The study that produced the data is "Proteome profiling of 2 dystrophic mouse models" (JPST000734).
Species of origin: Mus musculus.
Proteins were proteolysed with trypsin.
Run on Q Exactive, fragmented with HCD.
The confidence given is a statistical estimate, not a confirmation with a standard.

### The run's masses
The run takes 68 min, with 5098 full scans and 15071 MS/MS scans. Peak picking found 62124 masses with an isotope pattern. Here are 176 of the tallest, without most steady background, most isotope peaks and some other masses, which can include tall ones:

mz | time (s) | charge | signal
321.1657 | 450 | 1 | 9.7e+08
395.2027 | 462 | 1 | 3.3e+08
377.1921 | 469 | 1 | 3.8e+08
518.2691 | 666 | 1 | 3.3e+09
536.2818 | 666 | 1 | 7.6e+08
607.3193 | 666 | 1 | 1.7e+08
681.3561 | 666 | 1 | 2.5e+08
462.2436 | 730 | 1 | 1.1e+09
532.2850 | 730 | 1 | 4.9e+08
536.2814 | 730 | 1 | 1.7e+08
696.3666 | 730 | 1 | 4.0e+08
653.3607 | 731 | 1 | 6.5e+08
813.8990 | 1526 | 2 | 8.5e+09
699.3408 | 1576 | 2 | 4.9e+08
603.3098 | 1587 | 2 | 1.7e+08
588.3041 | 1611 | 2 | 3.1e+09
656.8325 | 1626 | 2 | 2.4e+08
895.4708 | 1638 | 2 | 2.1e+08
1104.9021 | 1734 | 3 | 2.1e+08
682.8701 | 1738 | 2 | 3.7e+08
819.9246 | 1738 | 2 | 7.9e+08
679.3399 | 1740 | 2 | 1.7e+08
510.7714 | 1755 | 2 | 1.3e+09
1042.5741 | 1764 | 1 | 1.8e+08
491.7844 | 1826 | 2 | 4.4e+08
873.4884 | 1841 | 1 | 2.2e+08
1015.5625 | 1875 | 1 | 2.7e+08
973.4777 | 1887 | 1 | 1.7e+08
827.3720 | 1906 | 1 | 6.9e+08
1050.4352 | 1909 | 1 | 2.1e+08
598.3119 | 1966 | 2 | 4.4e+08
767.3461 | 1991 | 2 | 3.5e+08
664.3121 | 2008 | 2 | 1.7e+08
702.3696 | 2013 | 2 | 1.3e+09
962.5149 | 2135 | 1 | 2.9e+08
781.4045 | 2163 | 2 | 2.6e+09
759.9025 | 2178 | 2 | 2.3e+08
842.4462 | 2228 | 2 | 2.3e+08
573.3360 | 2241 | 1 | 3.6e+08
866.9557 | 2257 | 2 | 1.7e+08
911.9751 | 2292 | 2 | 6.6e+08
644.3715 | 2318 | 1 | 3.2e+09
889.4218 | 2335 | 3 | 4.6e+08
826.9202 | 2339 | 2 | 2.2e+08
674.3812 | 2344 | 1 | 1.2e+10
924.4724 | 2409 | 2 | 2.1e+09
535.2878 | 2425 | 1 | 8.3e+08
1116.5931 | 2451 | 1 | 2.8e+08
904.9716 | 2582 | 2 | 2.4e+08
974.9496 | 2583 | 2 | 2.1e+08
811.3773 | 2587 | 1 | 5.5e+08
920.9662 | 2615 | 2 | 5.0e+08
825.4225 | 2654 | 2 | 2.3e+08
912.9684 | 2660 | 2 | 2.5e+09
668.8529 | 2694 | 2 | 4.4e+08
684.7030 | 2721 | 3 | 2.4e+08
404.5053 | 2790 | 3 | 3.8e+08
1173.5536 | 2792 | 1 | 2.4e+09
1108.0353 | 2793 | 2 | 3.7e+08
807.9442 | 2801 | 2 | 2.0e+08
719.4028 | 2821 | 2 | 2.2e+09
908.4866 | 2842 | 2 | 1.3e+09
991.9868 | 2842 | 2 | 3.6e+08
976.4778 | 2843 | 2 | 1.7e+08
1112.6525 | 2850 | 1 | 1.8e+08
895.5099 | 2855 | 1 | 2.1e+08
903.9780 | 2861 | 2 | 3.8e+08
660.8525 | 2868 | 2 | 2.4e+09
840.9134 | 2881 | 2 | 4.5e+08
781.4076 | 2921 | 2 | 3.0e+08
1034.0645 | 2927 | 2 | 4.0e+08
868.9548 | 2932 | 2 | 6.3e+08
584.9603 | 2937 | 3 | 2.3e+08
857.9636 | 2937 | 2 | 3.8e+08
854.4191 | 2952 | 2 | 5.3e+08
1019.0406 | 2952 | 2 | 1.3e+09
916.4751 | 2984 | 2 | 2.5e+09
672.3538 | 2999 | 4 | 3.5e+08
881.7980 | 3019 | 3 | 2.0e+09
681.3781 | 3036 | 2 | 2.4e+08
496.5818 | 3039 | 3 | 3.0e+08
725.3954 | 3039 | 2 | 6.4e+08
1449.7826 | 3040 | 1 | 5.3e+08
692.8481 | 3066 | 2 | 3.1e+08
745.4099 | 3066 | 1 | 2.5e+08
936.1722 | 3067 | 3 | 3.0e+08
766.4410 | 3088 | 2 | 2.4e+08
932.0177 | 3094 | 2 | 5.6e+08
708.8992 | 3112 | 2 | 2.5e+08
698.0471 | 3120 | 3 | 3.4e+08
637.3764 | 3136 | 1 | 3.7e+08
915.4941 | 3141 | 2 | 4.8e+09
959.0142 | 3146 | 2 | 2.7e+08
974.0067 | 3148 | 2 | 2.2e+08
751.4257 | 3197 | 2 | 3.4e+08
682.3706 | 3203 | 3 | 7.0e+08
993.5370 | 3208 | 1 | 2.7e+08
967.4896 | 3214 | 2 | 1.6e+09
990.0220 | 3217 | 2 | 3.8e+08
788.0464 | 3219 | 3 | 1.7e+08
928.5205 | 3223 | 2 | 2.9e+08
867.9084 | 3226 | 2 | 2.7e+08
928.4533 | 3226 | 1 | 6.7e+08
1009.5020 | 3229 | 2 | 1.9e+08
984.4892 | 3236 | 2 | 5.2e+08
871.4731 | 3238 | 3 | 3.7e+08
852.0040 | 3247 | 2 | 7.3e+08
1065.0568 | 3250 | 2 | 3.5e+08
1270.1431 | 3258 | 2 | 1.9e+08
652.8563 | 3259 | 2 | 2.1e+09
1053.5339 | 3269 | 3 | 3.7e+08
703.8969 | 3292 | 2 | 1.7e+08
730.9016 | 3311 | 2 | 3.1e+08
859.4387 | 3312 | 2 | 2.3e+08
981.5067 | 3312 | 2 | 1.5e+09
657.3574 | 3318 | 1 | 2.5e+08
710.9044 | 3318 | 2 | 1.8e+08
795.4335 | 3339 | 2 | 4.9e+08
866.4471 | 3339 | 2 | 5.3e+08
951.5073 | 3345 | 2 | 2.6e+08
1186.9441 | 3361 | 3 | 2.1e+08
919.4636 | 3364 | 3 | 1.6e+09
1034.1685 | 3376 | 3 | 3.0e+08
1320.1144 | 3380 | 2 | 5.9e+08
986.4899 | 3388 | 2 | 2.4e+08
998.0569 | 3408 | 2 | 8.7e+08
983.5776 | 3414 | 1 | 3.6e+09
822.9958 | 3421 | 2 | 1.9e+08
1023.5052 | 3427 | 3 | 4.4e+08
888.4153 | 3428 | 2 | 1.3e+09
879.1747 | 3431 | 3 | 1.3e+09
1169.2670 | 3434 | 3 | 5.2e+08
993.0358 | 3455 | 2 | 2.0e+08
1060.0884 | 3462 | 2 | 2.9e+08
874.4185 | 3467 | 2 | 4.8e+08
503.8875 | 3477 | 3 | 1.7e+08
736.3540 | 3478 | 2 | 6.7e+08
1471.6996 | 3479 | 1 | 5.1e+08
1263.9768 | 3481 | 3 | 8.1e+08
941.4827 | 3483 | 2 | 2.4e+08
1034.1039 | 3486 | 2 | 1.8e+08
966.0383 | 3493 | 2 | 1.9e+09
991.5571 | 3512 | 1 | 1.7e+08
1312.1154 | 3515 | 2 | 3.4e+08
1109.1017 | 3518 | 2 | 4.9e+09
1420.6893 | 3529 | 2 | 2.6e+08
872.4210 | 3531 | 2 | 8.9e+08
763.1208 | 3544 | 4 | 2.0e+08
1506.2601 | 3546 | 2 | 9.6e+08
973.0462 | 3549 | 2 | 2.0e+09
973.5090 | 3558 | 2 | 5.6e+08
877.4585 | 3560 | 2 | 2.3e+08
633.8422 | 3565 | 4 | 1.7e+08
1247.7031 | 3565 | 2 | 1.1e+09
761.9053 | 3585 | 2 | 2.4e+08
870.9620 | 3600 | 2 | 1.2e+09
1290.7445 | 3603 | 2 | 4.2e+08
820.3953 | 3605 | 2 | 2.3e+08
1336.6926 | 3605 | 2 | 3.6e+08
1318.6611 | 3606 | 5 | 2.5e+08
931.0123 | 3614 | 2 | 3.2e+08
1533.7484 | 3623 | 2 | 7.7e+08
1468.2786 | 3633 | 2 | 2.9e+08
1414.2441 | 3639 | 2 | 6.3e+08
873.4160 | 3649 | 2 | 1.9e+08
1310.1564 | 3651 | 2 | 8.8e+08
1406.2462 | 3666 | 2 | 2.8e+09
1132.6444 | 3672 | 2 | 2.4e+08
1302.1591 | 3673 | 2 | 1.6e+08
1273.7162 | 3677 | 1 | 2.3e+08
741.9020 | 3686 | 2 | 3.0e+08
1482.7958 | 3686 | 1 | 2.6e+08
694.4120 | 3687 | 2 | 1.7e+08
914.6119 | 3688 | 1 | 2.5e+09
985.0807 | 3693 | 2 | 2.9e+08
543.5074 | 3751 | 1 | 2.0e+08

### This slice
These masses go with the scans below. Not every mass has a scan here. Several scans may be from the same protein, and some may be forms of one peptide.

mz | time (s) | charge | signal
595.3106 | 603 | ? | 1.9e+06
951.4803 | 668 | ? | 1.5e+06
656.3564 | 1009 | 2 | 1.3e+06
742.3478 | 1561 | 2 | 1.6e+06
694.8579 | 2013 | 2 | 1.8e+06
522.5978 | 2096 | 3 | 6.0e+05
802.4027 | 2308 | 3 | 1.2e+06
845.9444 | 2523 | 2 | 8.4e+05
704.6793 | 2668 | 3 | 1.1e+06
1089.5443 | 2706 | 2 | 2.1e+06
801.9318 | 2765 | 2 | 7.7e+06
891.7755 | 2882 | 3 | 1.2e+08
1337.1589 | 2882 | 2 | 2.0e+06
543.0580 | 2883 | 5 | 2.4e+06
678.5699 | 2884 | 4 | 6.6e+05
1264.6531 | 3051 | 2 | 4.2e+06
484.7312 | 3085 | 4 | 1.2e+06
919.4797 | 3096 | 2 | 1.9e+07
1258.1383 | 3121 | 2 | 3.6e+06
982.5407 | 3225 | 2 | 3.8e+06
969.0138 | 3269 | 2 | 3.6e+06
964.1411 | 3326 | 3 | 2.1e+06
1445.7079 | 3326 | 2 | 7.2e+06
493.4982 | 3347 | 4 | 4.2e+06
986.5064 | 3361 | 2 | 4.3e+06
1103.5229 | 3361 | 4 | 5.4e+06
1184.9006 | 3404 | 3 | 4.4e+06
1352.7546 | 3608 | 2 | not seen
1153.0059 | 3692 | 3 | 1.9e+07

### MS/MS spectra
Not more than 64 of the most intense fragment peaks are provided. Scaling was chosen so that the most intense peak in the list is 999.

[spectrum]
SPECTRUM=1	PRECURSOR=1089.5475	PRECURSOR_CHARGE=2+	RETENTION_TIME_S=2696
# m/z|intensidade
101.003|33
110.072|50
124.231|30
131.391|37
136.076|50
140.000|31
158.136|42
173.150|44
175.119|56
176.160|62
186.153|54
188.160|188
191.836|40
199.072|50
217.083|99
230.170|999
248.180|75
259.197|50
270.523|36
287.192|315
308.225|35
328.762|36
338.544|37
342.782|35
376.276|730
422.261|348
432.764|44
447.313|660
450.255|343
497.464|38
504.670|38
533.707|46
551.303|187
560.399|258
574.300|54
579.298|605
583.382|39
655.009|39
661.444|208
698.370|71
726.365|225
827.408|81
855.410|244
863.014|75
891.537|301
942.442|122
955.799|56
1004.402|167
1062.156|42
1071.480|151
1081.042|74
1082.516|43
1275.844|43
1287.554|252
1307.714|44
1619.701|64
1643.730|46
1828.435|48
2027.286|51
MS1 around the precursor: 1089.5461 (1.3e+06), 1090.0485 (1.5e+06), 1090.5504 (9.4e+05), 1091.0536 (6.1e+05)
Ranking: {"(tmt)-GYEFESETDTETIAK(tmt)": "99%"}
Fragment annotation: imm(Y) 136.08, internal-ES-H2O 199.07, internal-ES 217.08, intact tag 230.17, a(1) 259.20, b(1) 287.19, y(1) 376.28, a(2) 422.26, y(2) 447.31, b(2) 450.26, a(3) 551.30, y(3) 560.40, b(3) 579.30, y(4) 661.44, a(4) 698.37, b(4) 726.37, a(5) 827.41, b(5) 855.41, y(6) 891.54, b(6) 942.44, b(7) 1071.48, parent-NH3²⁺ 1081.04, b(9) 1287.55

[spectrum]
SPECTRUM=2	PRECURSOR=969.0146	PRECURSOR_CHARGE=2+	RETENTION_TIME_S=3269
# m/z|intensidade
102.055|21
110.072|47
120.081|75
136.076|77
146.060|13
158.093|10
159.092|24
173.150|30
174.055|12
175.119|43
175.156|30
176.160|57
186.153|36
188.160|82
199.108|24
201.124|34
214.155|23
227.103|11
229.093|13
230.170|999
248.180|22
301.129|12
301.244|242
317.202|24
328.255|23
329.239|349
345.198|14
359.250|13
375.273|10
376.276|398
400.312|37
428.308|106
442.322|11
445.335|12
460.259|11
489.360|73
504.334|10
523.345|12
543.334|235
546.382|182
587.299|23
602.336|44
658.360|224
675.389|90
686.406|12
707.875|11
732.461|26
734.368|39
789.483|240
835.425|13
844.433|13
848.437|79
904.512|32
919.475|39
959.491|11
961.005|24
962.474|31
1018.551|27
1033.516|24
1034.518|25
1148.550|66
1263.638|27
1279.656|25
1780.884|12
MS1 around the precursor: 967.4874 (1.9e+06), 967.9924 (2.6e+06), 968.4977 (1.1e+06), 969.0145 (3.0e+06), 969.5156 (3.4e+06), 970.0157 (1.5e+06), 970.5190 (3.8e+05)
Ranking: {"(tmt)-VVDDW(kyn)ANDGWGLK(tmt)": "90%"}
Fragment annotation: imm(W) 159.09, intact tag 230.17, internal-GWG 301.13, a(1) 301.24, b(1) 329.24, y(1)-NH3 359.25, y(1) 376.28, a(2) 400.31, b(2) 428.31, y(2) 489.36, b(3) 543.33, y(3) 546.38, b(4) 658.36, y(4) 732.46, y(5) 789.48, b(5) 848.44, y(6) 904.51, b(6) 919.48, y(7) 1018.55, b(7) 1033.52, b(7) 13C 1034.52, b(8) 1148.55, y(9) 1279.66

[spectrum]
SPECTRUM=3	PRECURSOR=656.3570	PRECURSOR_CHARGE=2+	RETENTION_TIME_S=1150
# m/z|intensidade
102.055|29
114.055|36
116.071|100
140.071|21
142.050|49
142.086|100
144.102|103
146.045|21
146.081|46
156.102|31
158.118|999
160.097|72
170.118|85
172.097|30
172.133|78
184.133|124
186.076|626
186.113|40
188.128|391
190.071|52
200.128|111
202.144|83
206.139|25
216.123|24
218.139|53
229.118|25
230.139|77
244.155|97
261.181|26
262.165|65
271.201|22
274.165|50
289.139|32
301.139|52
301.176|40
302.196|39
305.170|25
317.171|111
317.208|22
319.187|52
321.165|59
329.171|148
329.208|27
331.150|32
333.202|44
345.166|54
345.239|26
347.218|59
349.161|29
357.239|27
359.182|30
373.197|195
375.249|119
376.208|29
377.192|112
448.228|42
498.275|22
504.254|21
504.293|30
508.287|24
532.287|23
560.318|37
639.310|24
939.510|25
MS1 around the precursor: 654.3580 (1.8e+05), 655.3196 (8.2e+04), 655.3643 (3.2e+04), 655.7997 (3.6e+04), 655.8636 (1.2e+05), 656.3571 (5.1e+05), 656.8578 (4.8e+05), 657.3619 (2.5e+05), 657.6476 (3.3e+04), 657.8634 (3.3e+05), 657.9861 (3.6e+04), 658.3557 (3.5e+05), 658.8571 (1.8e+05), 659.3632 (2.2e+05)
Ranking: none found

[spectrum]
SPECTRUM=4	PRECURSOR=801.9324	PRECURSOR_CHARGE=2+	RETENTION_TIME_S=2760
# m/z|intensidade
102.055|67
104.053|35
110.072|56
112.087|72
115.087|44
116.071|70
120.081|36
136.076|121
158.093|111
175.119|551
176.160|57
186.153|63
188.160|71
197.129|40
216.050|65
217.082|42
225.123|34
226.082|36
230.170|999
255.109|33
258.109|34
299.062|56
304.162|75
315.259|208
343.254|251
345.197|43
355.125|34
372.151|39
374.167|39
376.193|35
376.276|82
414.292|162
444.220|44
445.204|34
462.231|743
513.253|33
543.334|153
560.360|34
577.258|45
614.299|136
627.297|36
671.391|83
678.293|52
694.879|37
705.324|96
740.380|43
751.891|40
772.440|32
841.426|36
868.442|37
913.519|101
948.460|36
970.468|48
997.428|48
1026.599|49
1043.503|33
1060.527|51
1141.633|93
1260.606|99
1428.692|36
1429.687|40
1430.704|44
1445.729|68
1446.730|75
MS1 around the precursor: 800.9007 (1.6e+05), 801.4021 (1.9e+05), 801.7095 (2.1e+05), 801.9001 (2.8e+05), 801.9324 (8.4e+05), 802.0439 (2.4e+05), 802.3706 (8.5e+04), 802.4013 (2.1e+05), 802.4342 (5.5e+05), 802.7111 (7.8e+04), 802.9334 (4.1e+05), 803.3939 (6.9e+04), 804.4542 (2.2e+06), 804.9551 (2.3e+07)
Ranking: {"(tmt)-IAEQELLDASER": "99%"}
Fragment annotation: imm(E) 102.06, imm(R-NH3) 112.09, y(1)-NH3 158.09, y(1) 175.12, internal-SE 217.08, intact tag 230.17, internal-EQ 258.11, y(2) 304.16, a(1) 315.26, b(1) 343.25, y(3)-NH3 374.17, b(2) 414.29, y(4)-H2O 444.22, y(4)-NH3 445.20, y(4) 462.23, b(3) 543.33, y(5) 577.26, b(4) 671.39, b(6) 913.52, b(7) 1026.60, y(9)-NH3 1043.50, y(9) 1060.53, b(8) 1141.63, y(11) 1260.61

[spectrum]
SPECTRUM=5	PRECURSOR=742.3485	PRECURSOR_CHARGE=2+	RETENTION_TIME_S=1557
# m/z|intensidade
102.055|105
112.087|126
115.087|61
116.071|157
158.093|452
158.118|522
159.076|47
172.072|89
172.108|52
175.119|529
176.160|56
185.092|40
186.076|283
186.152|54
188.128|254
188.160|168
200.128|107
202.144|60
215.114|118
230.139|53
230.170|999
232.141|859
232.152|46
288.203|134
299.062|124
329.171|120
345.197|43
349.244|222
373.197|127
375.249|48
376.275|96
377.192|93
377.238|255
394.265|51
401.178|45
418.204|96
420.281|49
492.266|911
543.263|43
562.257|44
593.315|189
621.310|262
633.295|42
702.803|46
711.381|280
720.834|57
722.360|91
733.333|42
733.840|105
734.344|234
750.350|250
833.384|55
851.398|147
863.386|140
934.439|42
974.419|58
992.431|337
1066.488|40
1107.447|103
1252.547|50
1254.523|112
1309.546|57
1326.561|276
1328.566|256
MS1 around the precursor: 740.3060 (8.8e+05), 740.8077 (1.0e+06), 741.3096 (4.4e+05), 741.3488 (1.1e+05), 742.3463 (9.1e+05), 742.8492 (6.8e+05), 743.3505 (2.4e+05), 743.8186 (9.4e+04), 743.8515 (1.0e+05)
Ranking: {"(tmt)-FDEETTNGEGR": "99%"}
Fragment annotation: imm(E) 102.06, imm(R-NH3) 112.09, y(1)-NH3 158.09, internal-NG 172.07, y(1) 175.12, y(2)-NH3 215.11, intact tag 230.17, y(2) 232.14, a(1) 349.24, b(1) 377.24, y(4)-NH3 401.18, y(4) 418.20, b(2) 492.27, a(3) 593.32, b(3) 621.31, y(6) 633.30, a(4) 722.36, parent-NH3²⁺ 733.84, y(7) 734.34, b(4) 750.35, b(5)-H2O 833.38, b(5) 851.40, y(8) 863.39, b(6)-H2O 934.44, y(9)-H2O 974.42, y(9) 992.43, b(7) 1066.49, y(10) 1107.45, b(9) 1252.55

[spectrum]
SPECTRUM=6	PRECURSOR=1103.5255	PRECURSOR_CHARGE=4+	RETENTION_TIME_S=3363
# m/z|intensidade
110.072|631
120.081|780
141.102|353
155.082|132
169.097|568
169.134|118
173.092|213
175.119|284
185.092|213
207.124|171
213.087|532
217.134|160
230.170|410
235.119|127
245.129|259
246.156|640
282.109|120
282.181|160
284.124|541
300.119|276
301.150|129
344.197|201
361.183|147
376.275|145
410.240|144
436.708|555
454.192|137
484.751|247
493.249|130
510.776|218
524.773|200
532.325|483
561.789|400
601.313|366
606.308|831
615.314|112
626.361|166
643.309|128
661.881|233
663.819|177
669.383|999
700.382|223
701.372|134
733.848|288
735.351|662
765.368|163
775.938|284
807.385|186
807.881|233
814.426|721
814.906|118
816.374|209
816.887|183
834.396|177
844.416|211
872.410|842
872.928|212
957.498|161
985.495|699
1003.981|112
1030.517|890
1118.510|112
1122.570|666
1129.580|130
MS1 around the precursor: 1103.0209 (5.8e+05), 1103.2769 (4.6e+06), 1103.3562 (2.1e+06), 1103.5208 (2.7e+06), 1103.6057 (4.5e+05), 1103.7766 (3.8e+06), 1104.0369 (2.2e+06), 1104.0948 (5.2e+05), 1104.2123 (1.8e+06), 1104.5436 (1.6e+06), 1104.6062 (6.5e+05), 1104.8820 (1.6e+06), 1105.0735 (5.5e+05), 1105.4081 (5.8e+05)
Ranking: {"(tmt)-ANGEVNPHYDGTFLFDNDFPALQPDAPDPGPSDHPLFR picked at isotope +2": "85%"}
Fragment annotation: imm(H) 110.07, imm(F) 120.08, internal-PA-CO 141.10, internal-PG 155.08, internal-PA 169.10, y(1) 175.12, internal-PS 185.09, internal-PH-CO 207.12, internal-PD 213.09, internal-FP-CO 217.13, intact tag 230.17, internal-PH 235.12, internal-FP 245.13, internal-PSD-H2O 282.11, internal-PAL 282.18, internal-PDA 284.12, internal-PSD 300.12, internal-PALQ 410.24, internal-PGPSD 454.19, y(8)²⁺ 484.75, b(8)²⁺ 524.77, y(4) 532.33, y(10)²⁺ 561.79, b(4) 601.31, b(9)²⁺ 606.31, b(10)²⁺ 663.82, y(5) 669.38, b(5) 700.38, b(12)-H2O²⁺ 733.85, b(13)-H2O²⁺ 807.39, b(13)-NH3²⁺ 807.88, b(6) 814.43, b(14)²⁺ 872.93, b(16)²⁺ 1003.98, b(18)²⁺ 1118.51, y(10) 1122.57

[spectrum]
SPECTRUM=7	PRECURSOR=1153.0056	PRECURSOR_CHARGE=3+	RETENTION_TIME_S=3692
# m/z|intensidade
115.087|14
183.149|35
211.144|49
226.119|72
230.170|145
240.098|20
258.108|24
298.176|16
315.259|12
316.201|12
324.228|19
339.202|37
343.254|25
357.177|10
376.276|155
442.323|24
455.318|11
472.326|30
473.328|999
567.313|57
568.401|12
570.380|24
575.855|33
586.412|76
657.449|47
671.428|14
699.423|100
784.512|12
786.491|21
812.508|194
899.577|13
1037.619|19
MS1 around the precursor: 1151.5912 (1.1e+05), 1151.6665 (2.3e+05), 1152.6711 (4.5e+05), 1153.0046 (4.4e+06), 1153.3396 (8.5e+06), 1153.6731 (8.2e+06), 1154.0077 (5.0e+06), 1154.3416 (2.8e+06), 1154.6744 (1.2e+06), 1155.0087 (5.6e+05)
Ranking: {"(tmt)-IVQEIPQLLDAAASPLIAEQEVLEALPK(tmt)": "90%"}
Fragment annotation: internal-IP-CO 183.15, internal-IP 211.14, internal-PQ 226.12, intact tag 230.17, internal-QE-H2O 240.10, internal-QE 258.11, internal-SPL 298.18, a(1) 315.26, internal-PLI 324.23, internal-IPQ 339.20, b(1) 343.25, internal-VQE 357.18, y(1) 376.28, b(2) 442.32, y(2)-H2O 455.32, y(2) 473.33, internal-PQLLD 567.31, y(3)-H2O 568.40, b(3) 570.38, y(3) 586.41, y(4) 657.45, a(4) 671.43, b(4) 699.42, a(5) 784.51, y(5) 786.49, b(5) 812.51, y(6) 899.58, b(7) 1037.62

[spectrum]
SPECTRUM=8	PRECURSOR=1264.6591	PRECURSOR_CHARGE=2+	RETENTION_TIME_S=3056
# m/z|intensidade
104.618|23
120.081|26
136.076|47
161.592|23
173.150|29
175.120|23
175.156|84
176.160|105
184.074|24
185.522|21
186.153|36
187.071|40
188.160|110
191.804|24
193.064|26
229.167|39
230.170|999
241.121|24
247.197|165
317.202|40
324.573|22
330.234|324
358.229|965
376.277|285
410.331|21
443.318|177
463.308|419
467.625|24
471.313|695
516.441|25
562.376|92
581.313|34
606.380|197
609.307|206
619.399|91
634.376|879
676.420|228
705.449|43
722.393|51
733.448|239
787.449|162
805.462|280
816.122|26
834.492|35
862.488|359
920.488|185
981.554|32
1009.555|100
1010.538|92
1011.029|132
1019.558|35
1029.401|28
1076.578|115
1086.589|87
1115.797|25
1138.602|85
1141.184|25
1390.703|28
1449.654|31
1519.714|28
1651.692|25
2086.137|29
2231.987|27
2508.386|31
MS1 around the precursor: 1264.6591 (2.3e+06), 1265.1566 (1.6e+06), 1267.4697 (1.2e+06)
Ranking: {"(tmt)-QLYVEFEGEQGVDEGGVSK(tmt)": "90%"}
Fragment annotation: imm(F) 120.08, imm(Y) 136.08, internal-EG 187.07, intact tag 230.17, a(1) 330.23, b(1) 358.23, y(1) 376.28, a(2) 443.32, y(2) 463.31, b(2) 471.31, y(3) 562.38, a(3) 606.38, y(4) 619.40, b(3) 634.38, y(5) 676.42, a(4) 705.45, b(4) 733.45, y(6)-H2O 787.45, y(6) 805.46, a(5) 834.49, b(5) 862.49, y(7) 920.49, b(6) 1009.56, y(8) 1019.56, y(9) 1076.58, b(7) 1138.60, y(12) 1390.70

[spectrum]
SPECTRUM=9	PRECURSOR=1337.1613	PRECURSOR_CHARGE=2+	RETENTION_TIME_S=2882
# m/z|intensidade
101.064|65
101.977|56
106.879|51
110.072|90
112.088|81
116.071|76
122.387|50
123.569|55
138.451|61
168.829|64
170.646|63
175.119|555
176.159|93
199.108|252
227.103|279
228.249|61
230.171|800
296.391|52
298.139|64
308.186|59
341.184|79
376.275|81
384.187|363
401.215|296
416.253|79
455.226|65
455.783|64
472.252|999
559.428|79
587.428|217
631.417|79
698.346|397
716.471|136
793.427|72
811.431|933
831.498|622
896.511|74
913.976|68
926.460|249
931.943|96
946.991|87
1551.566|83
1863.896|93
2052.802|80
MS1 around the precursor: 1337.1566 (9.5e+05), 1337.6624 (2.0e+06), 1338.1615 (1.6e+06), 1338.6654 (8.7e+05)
Ranking: {"(tmt)-K(tmt)EDGTFYEFGDDIPEAPER": "99%"}
Fragment annotation: imm(R-NH3) 112.09, y(1) 175.12, internal-PE-CO 199.11, internal-PE 227.10, intact tag 230.17, internal-PEA 298.14, y(3)-NH3 384.19, y(3) 401.22, y(4)-NH3 455.23, y(4) 472.25, a(1) 559.43, b(1) 587.43, y(6) 698.35, b(2) 716.47, y(7)-H2O 793.43, y(7) 811.43, b(3) 831.50, y(8) 926.46, b(12)²⁺ 931.94

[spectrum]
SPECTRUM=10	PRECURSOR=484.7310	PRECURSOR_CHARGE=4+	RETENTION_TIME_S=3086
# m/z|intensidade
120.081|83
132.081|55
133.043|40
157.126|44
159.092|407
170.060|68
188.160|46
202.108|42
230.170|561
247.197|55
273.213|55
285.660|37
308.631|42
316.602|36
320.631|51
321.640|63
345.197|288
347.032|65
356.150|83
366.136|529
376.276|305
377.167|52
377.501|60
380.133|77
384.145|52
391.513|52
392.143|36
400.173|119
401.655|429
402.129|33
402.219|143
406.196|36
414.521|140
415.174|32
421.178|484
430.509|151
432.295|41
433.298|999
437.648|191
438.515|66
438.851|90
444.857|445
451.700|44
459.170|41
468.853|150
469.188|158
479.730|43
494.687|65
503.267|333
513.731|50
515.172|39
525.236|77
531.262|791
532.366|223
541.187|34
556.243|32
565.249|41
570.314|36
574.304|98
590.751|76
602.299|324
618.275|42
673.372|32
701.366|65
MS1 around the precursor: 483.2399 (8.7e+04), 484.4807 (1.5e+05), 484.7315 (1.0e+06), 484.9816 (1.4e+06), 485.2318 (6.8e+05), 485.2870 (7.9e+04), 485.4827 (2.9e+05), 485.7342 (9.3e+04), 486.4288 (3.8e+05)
Ranking: {"(tmt)-DGEAVWFGC(cam)DVGK(tmt) with a calcium ion in place of two protons (+37.947 Da); the site is not settled": "90%"}
Fragment annotation: imm(F) 120.08, imm(C(cam)) 133.04, imm(W) 159.09, intact tag 230.17, b(1) 345.20, y(1) 376.28, b(2) 402.22, y(2) 433.30, y(6)²⁺ 451.70, a(3) 503.27, y(7)²⁺ 525.24, b(3) 531.26, y(3) 532.37, a(4) 574.30, b(4) 602.30, y(8)²⁺ 618.28, a(5) 673.37, b(5) 701.37

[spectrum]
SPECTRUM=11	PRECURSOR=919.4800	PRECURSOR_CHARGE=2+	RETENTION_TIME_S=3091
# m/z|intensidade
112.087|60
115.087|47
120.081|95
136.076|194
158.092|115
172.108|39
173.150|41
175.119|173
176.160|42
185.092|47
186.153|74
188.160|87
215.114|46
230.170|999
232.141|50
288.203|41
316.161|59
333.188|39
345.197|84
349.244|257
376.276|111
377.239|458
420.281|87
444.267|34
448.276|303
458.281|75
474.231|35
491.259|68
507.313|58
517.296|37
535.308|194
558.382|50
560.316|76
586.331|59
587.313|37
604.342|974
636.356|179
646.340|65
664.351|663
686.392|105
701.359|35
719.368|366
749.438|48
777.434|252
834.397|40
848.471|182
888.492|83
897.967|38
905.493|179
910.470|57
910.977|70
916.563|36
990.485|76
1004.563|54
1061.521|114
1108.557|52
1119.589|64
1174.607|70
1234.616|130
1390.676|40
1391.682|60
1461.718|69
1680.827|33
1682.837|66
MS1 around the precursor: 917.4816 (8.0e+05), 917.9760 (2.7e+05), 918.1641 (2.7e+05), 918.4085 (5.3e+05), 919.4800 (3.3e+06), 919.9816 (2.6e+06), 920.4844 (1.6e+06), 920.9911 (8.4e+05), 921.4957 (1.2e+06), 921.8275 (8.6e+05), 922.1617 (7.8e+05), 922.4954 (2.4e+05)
Ranking: {"(tmt)-FASEIAGVDDLGTTGR": "99%"}
Fragment annotation: imm(R-NH3) 112.09, imm(F) 120.08, y(1)-NH3 158.09, y(1) 175.12, y(2)-NH3 215.11, intact tag 230.17, y(2) 232.14, y(3)-NH3 316.16, y(3) 333.19, a(1) 349.24, b(1) 377.24, a(2) 420.28, b(2) 448.28, y(5)-NH3 474.23, y(5) 491.26, a(3) 507.31, b(3)-H2O 517.30, b(3) 535.31, y(6)-H2O 586.33, y(6)-NH3 587.31, y(6) 604.34, a(4) 636.36, b(4)-H2O 646.34, b(4) 664.35, y(7)-H2O 701.36, y(7) 719.37, a(5) 749.44, b(5) 777.43, y(8) 834.40, b(6) 848.47, b(7) 905.49, parent-H2O²⁺ 910.47, parent-H2O²⁺ 13C 910.98, y(10) 990.49, b(8) 1004.56, y(11) 1061.52, b(9) 1119.59, y(12) 1174.61, b(10) 1234.62, y(14) 1390.68, y(14) 13C 1391.68, y(15) 1461.72

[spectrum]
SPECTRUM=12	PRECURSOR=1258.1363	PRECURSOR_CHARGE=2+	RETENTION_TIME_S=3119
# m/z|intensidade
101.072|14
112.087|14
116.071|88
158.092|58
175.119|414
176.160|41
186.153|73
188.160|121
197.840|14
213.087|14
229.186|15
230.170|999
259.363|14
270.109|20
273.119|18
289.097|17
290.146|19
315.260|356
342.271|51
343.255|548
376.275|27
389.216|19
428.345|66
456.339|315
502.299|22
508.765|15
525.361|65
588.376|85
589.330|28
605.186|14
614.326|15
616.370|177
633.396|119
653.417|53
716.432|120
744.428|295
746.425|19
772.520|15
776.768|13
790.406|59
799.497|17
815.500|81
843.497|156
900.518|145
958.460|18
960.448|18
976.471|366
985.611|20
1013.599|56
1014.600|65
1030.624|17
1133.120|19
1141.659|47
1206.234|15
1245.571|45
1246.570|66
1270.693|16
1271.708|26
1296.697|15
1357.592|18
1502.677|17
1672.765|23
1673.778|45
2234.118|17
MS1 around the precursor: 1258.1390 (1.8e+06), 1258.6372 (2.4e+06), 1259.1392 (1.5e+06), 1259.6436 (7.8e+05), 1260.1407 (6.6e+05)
Ranking: {"(tmt)-ILC(cam)QVGLQEGPDGENSSLVDR": "99%"}
Fragment annotation: imm(Q) 101.07, imm(R-NH3) 112.09, y(1)-NH3 158.09, y(1) 175.12, internal-PD 213.09, intact tag 230.17, internal-GPD 270.11, y(2)-NH3 273.12, internal-C(cam)Q 289.10, y(2) 290.15, a(1) 315.26, b(1) 343.26, y(3) 389.22, a(2) 428.35, b(2) 456.34, y(4) 502.30, a(3) 588.38, y(5) 589.33, b(3) 616.37, a(4) 716.43, b(4) 744.43, y(7) 790.41, a(5) 815.50, b(5) 843.50, b(6) 900.52, y(9)-H2O 958.46, y(9) 976.47, a(7) 985.61, b(7) 1013.60, b(7) 13C 1014.60, b(8) 1141.66, y(12) 1245.57, y(12) 13C 1246.57, b(9) 1270.69, y(13)-NH3 1357.59, y(14) 1502.68, y(16) 1672.77, y(16) 13C 1673.78

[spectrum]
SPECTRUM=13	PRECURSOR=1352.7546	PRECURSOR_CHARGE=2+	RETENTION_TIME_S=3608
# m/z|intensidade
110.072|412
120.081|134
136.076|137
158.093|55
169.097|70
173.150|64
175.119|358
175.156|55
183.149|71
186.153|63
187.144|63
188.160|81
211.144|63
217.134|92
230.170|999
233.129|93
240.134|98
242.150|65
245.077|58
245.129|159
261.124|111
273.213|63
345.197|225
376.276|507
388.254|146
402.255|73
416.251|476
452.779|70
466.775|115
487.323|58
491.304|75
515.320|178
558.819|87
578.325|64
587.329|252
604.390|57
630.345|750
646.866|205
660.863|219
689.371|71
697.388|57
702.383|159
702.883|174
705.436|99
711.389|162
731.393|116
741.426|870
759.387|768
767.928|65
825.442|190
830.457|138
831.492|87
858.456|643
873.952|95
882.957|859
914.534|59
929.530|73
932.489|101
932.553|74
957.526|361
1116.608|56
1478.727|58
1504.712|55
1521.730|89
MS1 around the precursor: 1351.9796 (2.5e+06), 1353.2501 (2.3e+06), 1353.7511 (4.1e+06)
Ranking: {"(tmt)-WVDEVVPAAPYVTTLETLDK(tmt)": "99%"}
Fragment annotation: imm(Y) 136.08, intact tag 230.17, internal-PAA 240.13, y(1) 376.28, a(1) 388.25, b(1) 416.25, a(2) 487.32, y(2) 491.30, b(2) 515.32, y(3) 604.39, b(3) 630.35, y(10)-H2O²⁺ 697.39, y(4) 705.44, a(4) 731.39, b(4) 759.39, a(5) 830.46, b(5) 858.46, a(6) 929.53, b(6) 957.53

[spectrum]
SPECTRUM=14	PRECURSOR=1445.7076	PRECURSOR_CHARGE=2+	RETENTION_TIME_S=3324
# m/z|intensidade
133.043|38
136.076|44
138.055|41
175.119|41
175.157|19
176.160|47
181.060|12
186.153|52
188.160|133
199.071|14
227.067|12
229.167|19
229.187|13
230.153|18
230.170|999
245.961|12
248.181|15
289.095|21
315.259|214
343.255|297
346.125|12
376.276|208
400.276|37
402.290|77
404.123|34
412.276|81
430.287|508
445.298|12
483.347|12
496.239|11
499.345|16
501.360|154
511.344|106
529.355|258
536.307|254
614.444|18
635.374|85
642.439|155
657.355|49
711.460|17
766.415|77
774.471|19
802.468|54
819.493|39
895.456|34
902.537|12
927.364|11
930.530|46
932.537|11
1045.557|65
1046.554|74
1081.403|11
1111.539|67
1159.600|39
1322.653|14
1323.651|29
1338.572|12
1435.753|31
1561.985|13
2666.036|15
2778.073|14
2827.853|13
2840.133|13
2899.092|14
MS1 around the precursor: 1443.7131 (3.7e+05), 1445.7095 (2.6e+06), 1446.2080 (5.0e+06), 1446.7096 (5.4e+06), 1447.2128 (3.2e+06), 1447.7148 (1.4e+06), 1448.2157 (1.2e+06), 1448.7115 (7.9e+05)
Ranking: {"(tmt)-LSVLC(cam)QDNYLTQDSEEMVC(cam)K(tmt)": "99%"}
Fragment annotation: imm(C(cam)) 133.04, imm(Y) 136.08, intact tag 230.17, internal-C(cam)Q 289.10, a(1) 315.26, b(1) 343.26, internal-SEE 346.13, y(1) 376.28, a(2) 402.29, internal-C(cam)QD 404.12, b(2)-H2O 412.28, b(2) 430.29, a(3) 501.36, b(3)-H2O 511.34, b(3) 529.36, y(2) 536.31, a(4) 614.44, y(3) 635.37, b(4) 642.44, y(4) 766.42, a(5) 774.47, b(5) 802.47, y(5) 895.46, a(6) 902.54, b(6) 930.53, b(7) 1045.56, b(7) 13C 1046.55, y(7) 1111.54, b(8) 1159.60, b(9) 1322.65, b(10) 1435.75

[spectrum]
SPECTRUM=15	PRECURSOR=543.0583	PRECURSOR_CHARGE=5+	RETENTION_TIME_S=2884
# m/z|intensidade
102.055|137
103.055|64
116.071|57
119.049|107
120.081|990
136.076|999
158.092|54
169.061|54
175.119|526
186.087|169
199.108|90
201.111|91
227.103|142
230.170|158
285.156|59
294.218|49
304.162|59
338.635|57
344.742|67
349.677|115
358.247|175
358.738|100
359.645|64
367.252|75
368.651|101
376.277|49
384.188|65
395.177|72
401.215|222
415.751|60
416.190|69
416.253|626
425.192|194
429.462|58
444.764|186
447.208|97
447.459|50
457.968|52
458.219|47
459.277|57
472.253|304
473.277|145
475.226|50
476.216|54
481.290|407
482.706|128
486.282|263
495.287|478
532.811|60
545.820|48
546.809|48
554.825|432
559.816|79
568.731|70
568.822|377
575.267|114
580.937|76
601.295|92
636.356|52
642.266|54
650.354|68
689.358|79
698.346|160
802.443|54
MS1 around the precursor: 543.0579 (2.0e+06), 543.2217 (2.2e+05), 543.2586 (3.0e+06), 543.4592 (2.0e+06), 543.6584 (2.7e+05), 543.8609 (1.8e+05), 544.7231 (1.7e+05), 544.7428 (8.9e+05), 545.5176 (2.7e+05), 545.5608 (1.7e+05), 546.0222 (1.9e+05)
Against scan 9, the neutral mass is about 37.95 Da heavier. Recurring here: that scan's y(1), y(3), y(4) and y(6).
Ranking: {"(tmt)-K(tmt)EDGTFYEFGDDIPEAPER with a calcium ion in place of two protons (+37.947 Da) (unlocalised)": "90%"}
Fragment annotation: imm(E) 102.06, imm(F) 120.08, imm(Y) 136.08, y(1)-NH3 158.09, y(1) 175.12, internal-PE-CO 199.11, y(3)²⁺ 201.11, internal-PE 227.10, intact tag 230.17, b(1)²⁺ 294.22, y(2) 304.16, y(6)²⁺ 349.68, b(2)²⁺ 358.74, y(3)-NH3 384.19, y(3) 401.22, b(3)²⁺ 416.25, b(4)²⁺ 444.76, y(4) 472.25, y(8)²⁺ 482.71, b(5)-H2O²⁺ 486.28, b(5)²⁺ 495.29, b(6)-H2O²⁺ 559.82, y(10)²⁺ 568.73, b(6)²⁺ 568.82, y(5) 601.30, y(11)²⁺ 642.27, b(7)²⁺ 650.35, y(6) 698.35

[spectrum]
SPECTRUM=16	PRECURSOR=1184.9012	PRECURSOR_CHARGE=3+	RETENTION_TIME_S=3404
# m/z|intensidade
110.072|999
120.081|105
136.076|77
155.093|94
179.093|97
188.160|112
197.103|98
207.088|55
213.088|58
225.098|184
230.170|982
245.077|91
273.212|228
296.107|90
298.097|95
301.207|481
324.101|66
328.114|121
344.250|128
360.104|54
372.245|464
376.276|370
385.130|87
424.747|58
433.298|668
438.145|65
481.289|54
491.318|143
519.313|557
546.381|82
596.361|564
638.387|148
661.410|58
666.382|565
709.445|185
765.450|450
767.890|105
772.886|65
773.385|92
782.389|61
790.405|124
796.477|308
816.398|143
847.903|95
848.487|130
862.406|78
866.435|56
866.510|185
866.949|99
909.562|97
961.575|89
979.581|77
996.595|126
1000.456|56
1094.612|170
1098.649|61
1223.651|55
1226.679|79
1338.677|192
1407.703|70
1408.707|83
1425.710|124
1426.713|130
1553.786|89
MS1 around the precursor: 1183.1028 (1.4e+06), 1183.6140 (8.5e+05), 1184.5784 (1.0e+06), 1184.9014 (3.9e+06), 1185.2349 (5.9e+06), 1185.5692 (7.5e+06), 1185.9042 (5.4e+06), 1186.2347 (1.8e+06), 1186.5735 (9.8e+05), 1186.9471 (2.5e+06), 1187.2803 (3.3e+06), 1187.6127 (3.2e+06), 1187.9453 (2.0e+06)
Ranking: {"(tmt)-AAFFVTLDEDSHC(cam)YNPDDETSLSLYGK(tmt)": "99%"}
Fragment annotation: imm(H) 110.07, imm(F) 120.08, imm(Y) 136.08, internal-SH-CO 197.10, internal-SH-H2O 207.09, internal-PD 213.09, internal-SH 225.10, intact tag 230.17, internal-DE 245.08, a(1) 273.21, internal-C(cam)Y-CO 296.11, internal-HC(cam) 298.10, b(1) 301.21, internal-C(cam)Y 324.10, internal-PDD 328.11, a(2) 344.25, internal-DED 360.10, b(2) 372.25, y(1) 376.28, internal-SHC(cam) 385.13, y(2) 433.30, internal-C(cam)YN 438.15, a(3) 491.32, b(3) 519.31, y(3) 596.36, a(4) 638.39, b(4) 666.38, y(4) 709.45, b(5) 765.45, b(12)-H2O²⁺ 772.89, b(12)-H2O²⁺ 13C 773.39, y(5) 796.48, b(6)-H2O 848.49, y(6) 909.56, b(7)-H2O 961.58, b(7) 979.58, y(7) 996.60, b(15)²⁺ 1000.46, b(8) 1094.61, b(9) 1223.65, y(9) 1226.68, b(10) 1338.68, b(11)-H2O 1407.70, b(11)-H2O 13C 1408.71, b(11) 1425.71, b(11) 13C 1426.71, y(12) 1553.79

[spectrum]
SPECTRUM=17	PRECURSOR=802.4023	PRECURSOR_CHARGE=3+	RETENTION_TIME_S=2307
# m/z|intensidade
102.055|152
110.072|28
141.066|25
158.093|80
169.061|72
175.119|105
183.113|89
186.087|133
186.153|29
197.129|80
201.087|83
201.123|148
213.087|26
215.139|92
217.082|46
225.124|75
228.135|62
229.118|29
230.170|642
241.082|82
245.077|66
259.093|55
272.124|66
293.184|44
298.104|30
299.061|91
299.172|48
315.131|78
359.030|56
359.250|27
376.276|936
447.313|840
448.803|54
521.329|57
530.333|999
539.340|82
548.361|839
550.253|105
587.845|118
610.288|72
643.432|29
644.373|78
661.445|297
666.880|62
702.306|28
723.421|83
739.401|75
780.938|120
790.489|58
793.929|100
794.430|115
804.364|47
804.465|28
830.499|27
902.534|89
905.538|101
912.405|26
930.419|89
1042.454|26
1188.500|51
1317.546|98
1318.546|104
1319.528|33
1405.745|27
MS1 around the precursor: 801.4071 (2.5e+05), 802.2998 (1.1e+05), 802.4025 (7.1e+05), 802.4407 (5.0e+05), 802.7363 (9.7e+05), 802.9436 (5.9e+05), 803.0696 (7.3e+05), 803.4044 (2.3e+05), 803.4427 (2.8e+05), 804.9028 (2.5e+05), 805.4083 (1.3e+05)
Ranking: {"EVTERAEDEEEINAELTAK(tmt)": "99%"}
Fragment annotation: a(1) 102.06, internal-NA-CO 158.09, internal-NA 186.09, internal-LT-H2O 197.13, internal-AE 201.09, a(2) 201.12, internal-LT 215.14, internal-ED-CO 217.08, internal-IN 228.14, b(2) 229.12, intact tag 230.17, internal-EE-H2O 241.08, internal-ED 245.08, internal-EE 259.09, internal-INA 299.17, internal-NAE 315.13, y(1)-NH3 359.25, y(1) 376.28, y(2) 447.31, y(3) 548.36, y(4)-H2O 643.43, y(4) 661.45, y(5) 790.49, b(8)-H2O 912.41, b(8) 930.42, b(10) 1188.50, b(11) 1317.55, b(11) 13C 1318.55

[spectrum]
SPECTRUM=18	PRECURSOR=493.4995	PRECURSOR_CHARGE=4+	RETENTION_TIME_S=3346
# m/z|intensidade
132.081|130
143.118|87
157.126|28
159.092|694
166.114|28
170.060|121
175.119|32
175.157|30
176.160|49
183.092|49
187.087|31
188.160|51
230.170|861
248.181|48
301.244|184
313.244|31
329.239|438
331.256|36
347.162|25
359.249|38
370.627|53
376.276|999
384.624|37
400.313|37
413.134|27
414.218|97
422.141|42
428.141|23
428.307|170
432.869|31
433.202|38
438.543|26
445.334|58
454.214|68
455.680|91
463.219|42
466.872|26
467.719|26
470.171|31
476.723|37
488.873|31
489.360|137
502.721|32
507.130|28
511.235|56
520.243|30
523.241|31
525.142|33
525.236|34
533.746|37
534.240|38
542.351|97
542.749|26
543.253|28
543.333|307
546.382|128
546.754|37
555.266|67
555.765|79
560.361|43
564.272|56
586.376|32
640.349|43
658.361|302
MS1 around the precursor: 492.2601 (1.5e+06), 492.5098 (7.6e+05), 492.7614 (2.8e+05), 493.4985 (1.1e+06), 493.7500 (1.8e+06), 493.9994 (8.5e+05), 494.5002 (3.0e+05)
Compared with scan 2, this peptide measures about 33.95 Da heavier. Shared peaks include scan 2's b(1), b(2), b(3), b(4), y(1), y(2) and y(3).
Ranking: {"(tmt)-VVDDWANDGWGLK(tmt) + a potassium ion in place of a proton (+37.956 Da) (site open)": "90%"}
Fragment annotation: imm(W) 159.09, intact tag 230.17, a(1) 301.24, b(1) 329.24, y(1)-NH3 359.25, y(1) 376.28, a(2) 400.31, b(2) 428.31, y(6)-NH3²⁺ 463.22, y(2) 489.36, y(7)-NH3²⁺ 520.24, b(3) 543.33, y(3) 546.38, y(8)-H2O²⁺ 555.27, y(8)-NH3²⁺ 555.77, y(8)²⁺ 564.27, b(4)-H2O 640.35, b(4) 658.36

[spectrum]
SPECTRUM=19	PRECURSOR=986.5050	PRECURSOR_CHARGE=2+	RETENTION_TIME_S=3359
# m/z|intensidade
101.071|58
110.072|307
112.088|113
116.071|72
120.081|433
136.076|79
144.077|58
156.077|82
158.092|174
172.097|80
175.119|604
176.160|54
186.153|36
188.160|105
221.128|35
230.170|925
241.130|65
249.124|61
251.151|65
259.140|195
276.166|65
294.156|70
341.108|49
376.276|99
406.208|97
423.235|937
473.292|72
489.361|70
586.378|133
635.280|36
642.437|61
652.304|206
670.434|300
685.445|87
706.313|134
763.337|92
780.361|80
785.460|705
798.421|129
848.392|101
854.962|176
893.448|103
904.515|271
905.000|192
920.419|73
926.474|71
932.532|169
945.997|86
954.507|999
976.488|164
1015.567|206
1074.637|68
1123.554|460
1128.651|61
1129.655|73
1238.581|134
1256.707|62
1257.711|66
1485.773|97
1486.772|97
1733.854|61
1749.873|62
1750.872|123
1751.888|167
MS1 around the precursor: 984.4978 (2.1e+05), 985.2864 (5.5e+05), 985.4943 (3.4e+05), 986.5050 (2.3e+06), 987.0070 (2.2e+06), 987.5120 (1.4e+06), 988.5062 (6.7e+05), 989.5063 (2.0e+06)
Ranking: {"(tmt)-VIK(succ)DFM(ox)IQGGDFTR": "90%"}
Fragment annotation: imm(Q) 101.07, imm(R-NH3) 112.09, imm(F) 120.08, y(1)-NH3 158.09, y(1) 175.12, intact tag 230.17, y(2)-NH3 259.14, y(2) 276.17, y(3)-NH3 406.21, y(3) 423.24, y(6)-NH3 635.28, a(3) 642.44, y(6) 652.30, b(3) 670.43, y(7)-NH3 763.34, y(7) 780.36, b(4) 785.46, y(8) 893.45, b(5) 932.53, parent-CH4SO²⁺ 954.51, y(9)-CH4SO 976.49, b(6)-CH4SO 1015.57, y(10)-CH4SO 1123.55, b(7)-CH4SO 1128.65, b(7)-CH4SO 13C 1129.66, y(11)-CH4SO 1238.58, b(8)-CH4SO 1256.71, b(8)-CH4SO 13C 1257.71, b(11)-CH4SO 1485.77, b(11)-CH4SO 13C 1486.77

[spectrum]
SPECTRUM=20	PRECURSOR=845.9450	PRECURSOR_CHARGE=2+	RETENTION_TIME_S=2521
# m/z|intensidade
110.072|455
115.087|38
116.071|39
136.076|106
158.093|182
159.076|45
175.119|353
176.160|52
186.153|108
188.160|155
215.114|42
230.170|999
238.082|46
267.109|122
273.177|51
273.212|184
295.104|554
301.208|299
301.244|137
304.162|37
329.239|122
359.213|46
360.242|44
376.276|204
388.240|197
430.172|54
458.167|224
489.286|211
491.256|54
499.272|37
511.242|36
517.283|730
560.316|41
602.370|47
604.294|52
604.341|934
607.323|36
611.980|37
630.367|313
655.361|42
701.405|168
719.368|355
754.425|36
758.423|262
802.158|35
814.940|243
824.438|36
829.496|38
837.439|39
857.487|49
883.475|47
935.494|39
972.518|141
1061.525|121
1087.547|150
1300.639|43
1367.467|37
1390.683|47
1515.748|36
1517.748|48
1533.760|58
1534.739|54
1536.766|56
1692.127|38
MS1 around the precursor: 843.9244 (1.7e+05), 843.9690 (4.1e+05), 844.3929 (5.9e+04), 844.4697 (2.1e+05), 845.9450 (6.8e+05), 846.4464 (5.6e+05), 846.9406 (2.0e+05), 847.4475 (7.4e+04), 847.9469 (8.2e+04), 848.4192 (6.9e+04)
Relative to scan 11, this peptide measures about 147.07 Da lighter. Recurring here: that scan's y(1), y(5), y(6), y(7), y(11) and y(14). Moved by the same mass: scan 11's b(2) to 301.21 (b(1) here), b(3) to 388.24 (b(2) here), b(4) to 517.28 (b(3) here), b(5) to 630.37 (b(4) here), b(6) to 701.41 (b(5) here).
Ranking: {"(tmt)-ASEIAGVDDLGTTGR": "99%"}
Fragment annotation: y(1)-NH3 158.09, internal-GT 159.08, y(1) 175.12, y(2)-NH3 215.11, intact tag 230.17, a(1) 273.21, b(1) 301.21, a(2) 360.24, b(2) 388.24, a(3) 489.29, y(5) 491.26, b(3)-H2O 499.27, b(3) 517.28, a(4) 602.37, y(6) 604.34, b(4) 630.37, b(5) 701.41, y(7) 719.37, b(6) 758.42, a(7) 829.50, parent-NH3²⁺ 837.44, b(7) 857.49, b(8) 972.52, y(11) 1061.53, b(9) 1087.55, y(14) 1390.68

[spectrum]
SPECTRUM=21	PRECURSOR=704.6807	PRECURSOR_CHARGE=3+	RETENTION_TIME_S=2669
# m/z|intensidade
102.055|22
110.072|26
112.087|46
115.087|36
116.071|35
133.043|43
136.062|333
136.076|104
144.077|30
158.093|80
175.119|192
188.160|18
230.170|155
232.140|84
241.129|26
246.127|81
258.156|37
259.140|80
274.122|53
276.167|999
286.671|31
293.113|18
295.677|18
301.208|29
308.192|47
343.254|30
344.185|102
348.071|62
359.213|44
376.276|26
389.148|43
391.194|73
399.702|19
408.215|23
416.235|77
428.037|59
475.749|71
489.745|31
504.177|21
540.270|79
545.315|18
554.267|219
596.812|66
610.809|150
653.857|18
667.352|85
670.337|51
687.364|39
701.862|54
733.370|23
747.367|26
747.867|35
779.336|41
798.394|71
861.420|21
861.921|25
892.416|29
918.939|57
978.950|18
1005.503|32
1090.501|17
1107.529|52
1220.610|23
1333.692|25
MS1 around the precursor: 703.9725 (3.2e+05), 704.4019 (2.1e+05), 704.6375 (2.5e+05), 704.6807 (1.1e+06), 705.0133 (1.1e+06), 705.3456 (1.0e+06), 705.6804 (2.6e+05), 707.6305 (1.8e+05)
Ranking: {"(tmt)-ADRDQYELLC(cam)LDN(deam)TR": "99%"}
Fragment annotation: imm(E) 102.06, imm(R-NH3) 112.09, imm(C(cam)) 133.04, imm(Y) 136.08, y(1)-NH3 158.09, y(1) 175.12, intact tag 230.17, internal-LC(cam)-CO 246.13, y(2)-H2O 258.16, y(2)-NH3 259.14, internal-LC(cam) 274.12, y(2) 276.17, b(3)²⁺ 286.67, internal-YE 293.11, b(1) 301.21, b(4)²⁺ 344.19, internal-C(cam)LD 389.15, y(3) 391.19, b(5)-NH3²⁺ 399.70, b(5)²⁺ 408.22, b(2) 416.24, b(6)²⁺ 489.75, internal-C(cam)LDN(deam) 504.18, b(7)²⁺ 554.27, b(8)²⁺ 610.81, b(9)²⁺ 667.35, b(4)-NH3 670.34, b(4) 687.36, b(10)²⁺ 747.37, b(10)²⁺ 13C 747.87, y(6) 779.34, b(5)-NH3 798.39, b(12)²⁺ 861.42, b(12)²⁺ 13C 861.92, y(7) 892.42, b(13)²⁺ 918.94, y(8) 1005.50, b(7)-NH3 1090.50, b(7) 1107.53, b(8) 1220.61, b(9) 1333.69

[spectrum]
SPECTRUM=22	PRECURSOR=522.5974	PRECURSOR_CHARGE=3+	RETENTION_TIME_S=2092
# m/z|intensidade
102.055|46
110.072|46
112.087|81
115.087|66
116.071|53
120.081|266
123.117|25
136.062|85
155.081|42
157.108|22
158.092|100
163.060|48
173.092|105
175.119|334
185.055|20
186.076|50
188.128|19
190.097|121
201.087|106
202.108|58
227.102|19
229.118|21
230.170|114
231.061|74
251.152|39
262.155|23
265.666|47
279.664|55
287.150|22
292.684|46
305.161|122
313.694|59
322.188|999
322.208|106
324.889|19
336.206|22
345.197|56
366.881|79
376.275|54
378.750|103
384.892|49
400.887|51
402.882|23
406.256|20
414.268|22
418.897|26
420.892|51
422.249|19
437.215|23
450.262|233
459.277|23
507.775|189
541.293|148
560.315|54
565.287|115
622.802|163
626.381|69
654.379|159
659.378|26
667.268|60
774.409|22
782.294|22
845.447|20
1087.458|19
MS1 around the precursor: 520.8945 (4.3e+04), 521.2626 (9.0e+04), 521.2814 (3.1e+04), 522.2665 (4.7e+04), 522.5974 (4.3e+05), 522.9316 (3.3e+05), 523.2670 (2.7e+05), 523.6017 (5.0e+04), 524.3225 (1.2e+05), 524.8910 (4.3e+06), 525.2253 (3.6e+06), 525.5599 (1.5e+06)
Ranking: {"(tmt)-DRGIIDDDDFR": "99%"}
Fragment annotation: imm(R-NH3) 112.09, imm(F) 120.08, y(1)-H2O 157.11, y(1)-NH3 158.09, y(1) 175.12, internal-ID 229.12, intact tag 230.17, internal-DD 231.06, b(2)²⁺ 251.15, b(3)²⁺ 279.66, y(2)-NH3 305.16, y(2) 322.19, b(4)²⁺ 336.21, b(1) 345.20, y(3) 437.22, b(6)²⁺ 450.26, b(7)²⁺ 507.78, b(3)-NH3 541.29, b(8)²⁺ 565.29, b(9)²⁺ 622.80, b(4)-NH3 654.38, y(5) 667.27, y(6) 782.29

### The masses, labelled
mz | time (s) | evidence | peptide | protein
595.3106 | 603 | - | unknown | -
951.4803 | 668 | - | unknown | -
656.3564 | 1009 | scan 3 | unknown | -
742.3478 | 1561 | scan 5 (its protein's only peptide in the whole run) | (tmt)-FDEETTNGEGR | Tmod2 (rests on one peptide)
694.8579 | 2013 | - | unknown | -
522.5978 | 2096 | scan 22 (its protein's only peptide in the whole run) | (tmt)-DRGIIDDDDFR | Tut7 (rests on one peptide)
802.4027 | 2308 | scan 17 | EVTERAEDEEEINAELTAK(tmt) | Myh1 (or a close relative)
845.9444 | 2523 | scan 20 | (tmt)-ASEIAGVDDLGTTGR | Ndufs1
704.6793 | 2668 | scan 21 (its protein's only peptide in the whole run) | (tmt)-ADRDQYELLC(cam)LDN(deam)TR | Tf (rests on one peptide)
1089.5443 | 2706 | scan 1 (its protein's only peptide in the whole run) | (tmt)-GYEFESETDTETIAK(tmt) | Gfpt2 (rests on one peptide)
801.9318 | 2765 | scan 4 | (tmt)-IAEQELLDASER | Myh1 (or a close relative)
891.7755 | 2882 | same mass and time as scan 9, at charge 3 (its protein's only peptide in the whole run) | (tmt)-K(tmt)EDGTFYEFGDDIPEAPER | Nars1 (rests on one peptide)
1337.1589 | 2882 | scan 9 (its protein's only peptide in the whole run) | (tmt)-K(tmt)EDGTFYEFGDDIPEAPER | Nars1 (rests on one peptide)
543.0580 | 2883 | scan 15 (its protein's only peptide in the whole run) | (tmt)-K(tmt)EDGTFYEFGDDIPEAPER plus a calcium ion in place of two protons (+37.947 Da), site not determined | Nars1 (rests on one peptide)
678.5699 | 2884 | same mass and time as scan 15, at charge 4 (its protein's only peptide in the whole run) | (tmt)-K(tmt)EDGTFYEFGDDIPEAPER with a calcium ion in place of two protons (+37.947 Da) (unlocalised) | Nars1 (rests on one peptide)
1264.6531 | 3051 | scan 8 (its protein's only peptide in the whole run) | (tmt)-QLYVEFEGEQGVDEGGVSK(tmt) | Ube3a (rests on one peptide)
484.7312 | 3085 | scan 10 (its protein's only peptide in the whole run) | (tmt)-DGEAVWFGC(cam)DVGK(tmt), carrying a calcium ion in place of two protons (+37.947 Da) at an undetermined site | Blmh (rests on one peptide)
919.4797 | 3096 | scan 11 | (tmt)-FASEIAGVDDLGTTGR | Ndufs1
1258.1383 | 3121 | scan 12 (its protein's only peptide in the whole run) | (tmt)-ILC(cam)QVGLQEGPDGENSSLVDR | Ubr2 (rests on one peptide)
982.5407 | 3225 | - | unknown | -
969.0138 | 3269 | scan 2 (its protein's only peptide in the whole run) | (tmt)-VVDDW(kyn)ANDGWGLK(tmt) | Canx (rests on one peptide)
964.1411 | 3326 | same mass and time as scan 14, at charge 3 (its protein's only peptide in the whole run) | (tmt)-LSVLC(cam)QDNYLTQDSEEMVC(cam)K(tmt) | Cfh (rests on one peptide)
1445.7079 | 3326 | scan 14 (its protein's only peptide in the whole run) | (tmt)-LSVLC(cam)QDNYLTQDSEEMVC(cam)K(tmt) | Cfh (rests on one peptide)
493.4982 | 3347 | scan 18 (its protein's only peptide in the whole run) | (tmt)-VVDDWANDGWGLK(tmt) + a potassium ion in place of a proton (+37.956 Da) (site open) | Canx (rests on one peptide)
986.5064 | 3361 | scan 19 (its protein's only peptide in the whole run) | (tmt)-VIK(succ)DFM(ox)IQGGDFTR | Ppib (rests on one peptide)
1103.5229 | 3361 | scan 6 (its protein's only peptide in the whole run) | (tmt)-ANGEVNPHYDGTFLFDNDFPALQPDAPDPGPSDHPLFR picked at isotope +2 | Galt (rests on one peptide)
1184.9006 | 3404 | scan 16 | (tmt)-AAFFVTLDEDSHC(cam)YNPDDETSLSLYGK(tmt) | Cpt1b
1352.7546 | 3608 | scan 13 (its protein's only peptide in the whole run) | (tmt)-WVDEVVPAAPYVTTLETLDK(tmt) | Pcyt2 (rests on one peptide)
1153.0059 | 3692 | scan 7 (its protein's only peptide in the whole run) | (tmt)-IVQEIPQLLDAAASPLIAEQEVLEALPK(tmt) | Nceh1 (rests on one peptide)

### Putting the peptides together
- Scans 4 and 17: 2 peptides of Myosin-1 (Myh1, Q5SX40). These scans cover residues 928-946 and 1708-1719 of its 1942 residues. Each could also come from a close relative.
- Scans 11 and 20: 2 peptides of NADH-ubiquinone oxidoreductase 75 kDa subunit, mitochondrial (Ndufs1, Q91VD9). These scans cover residues 185-200 of its 727 residues.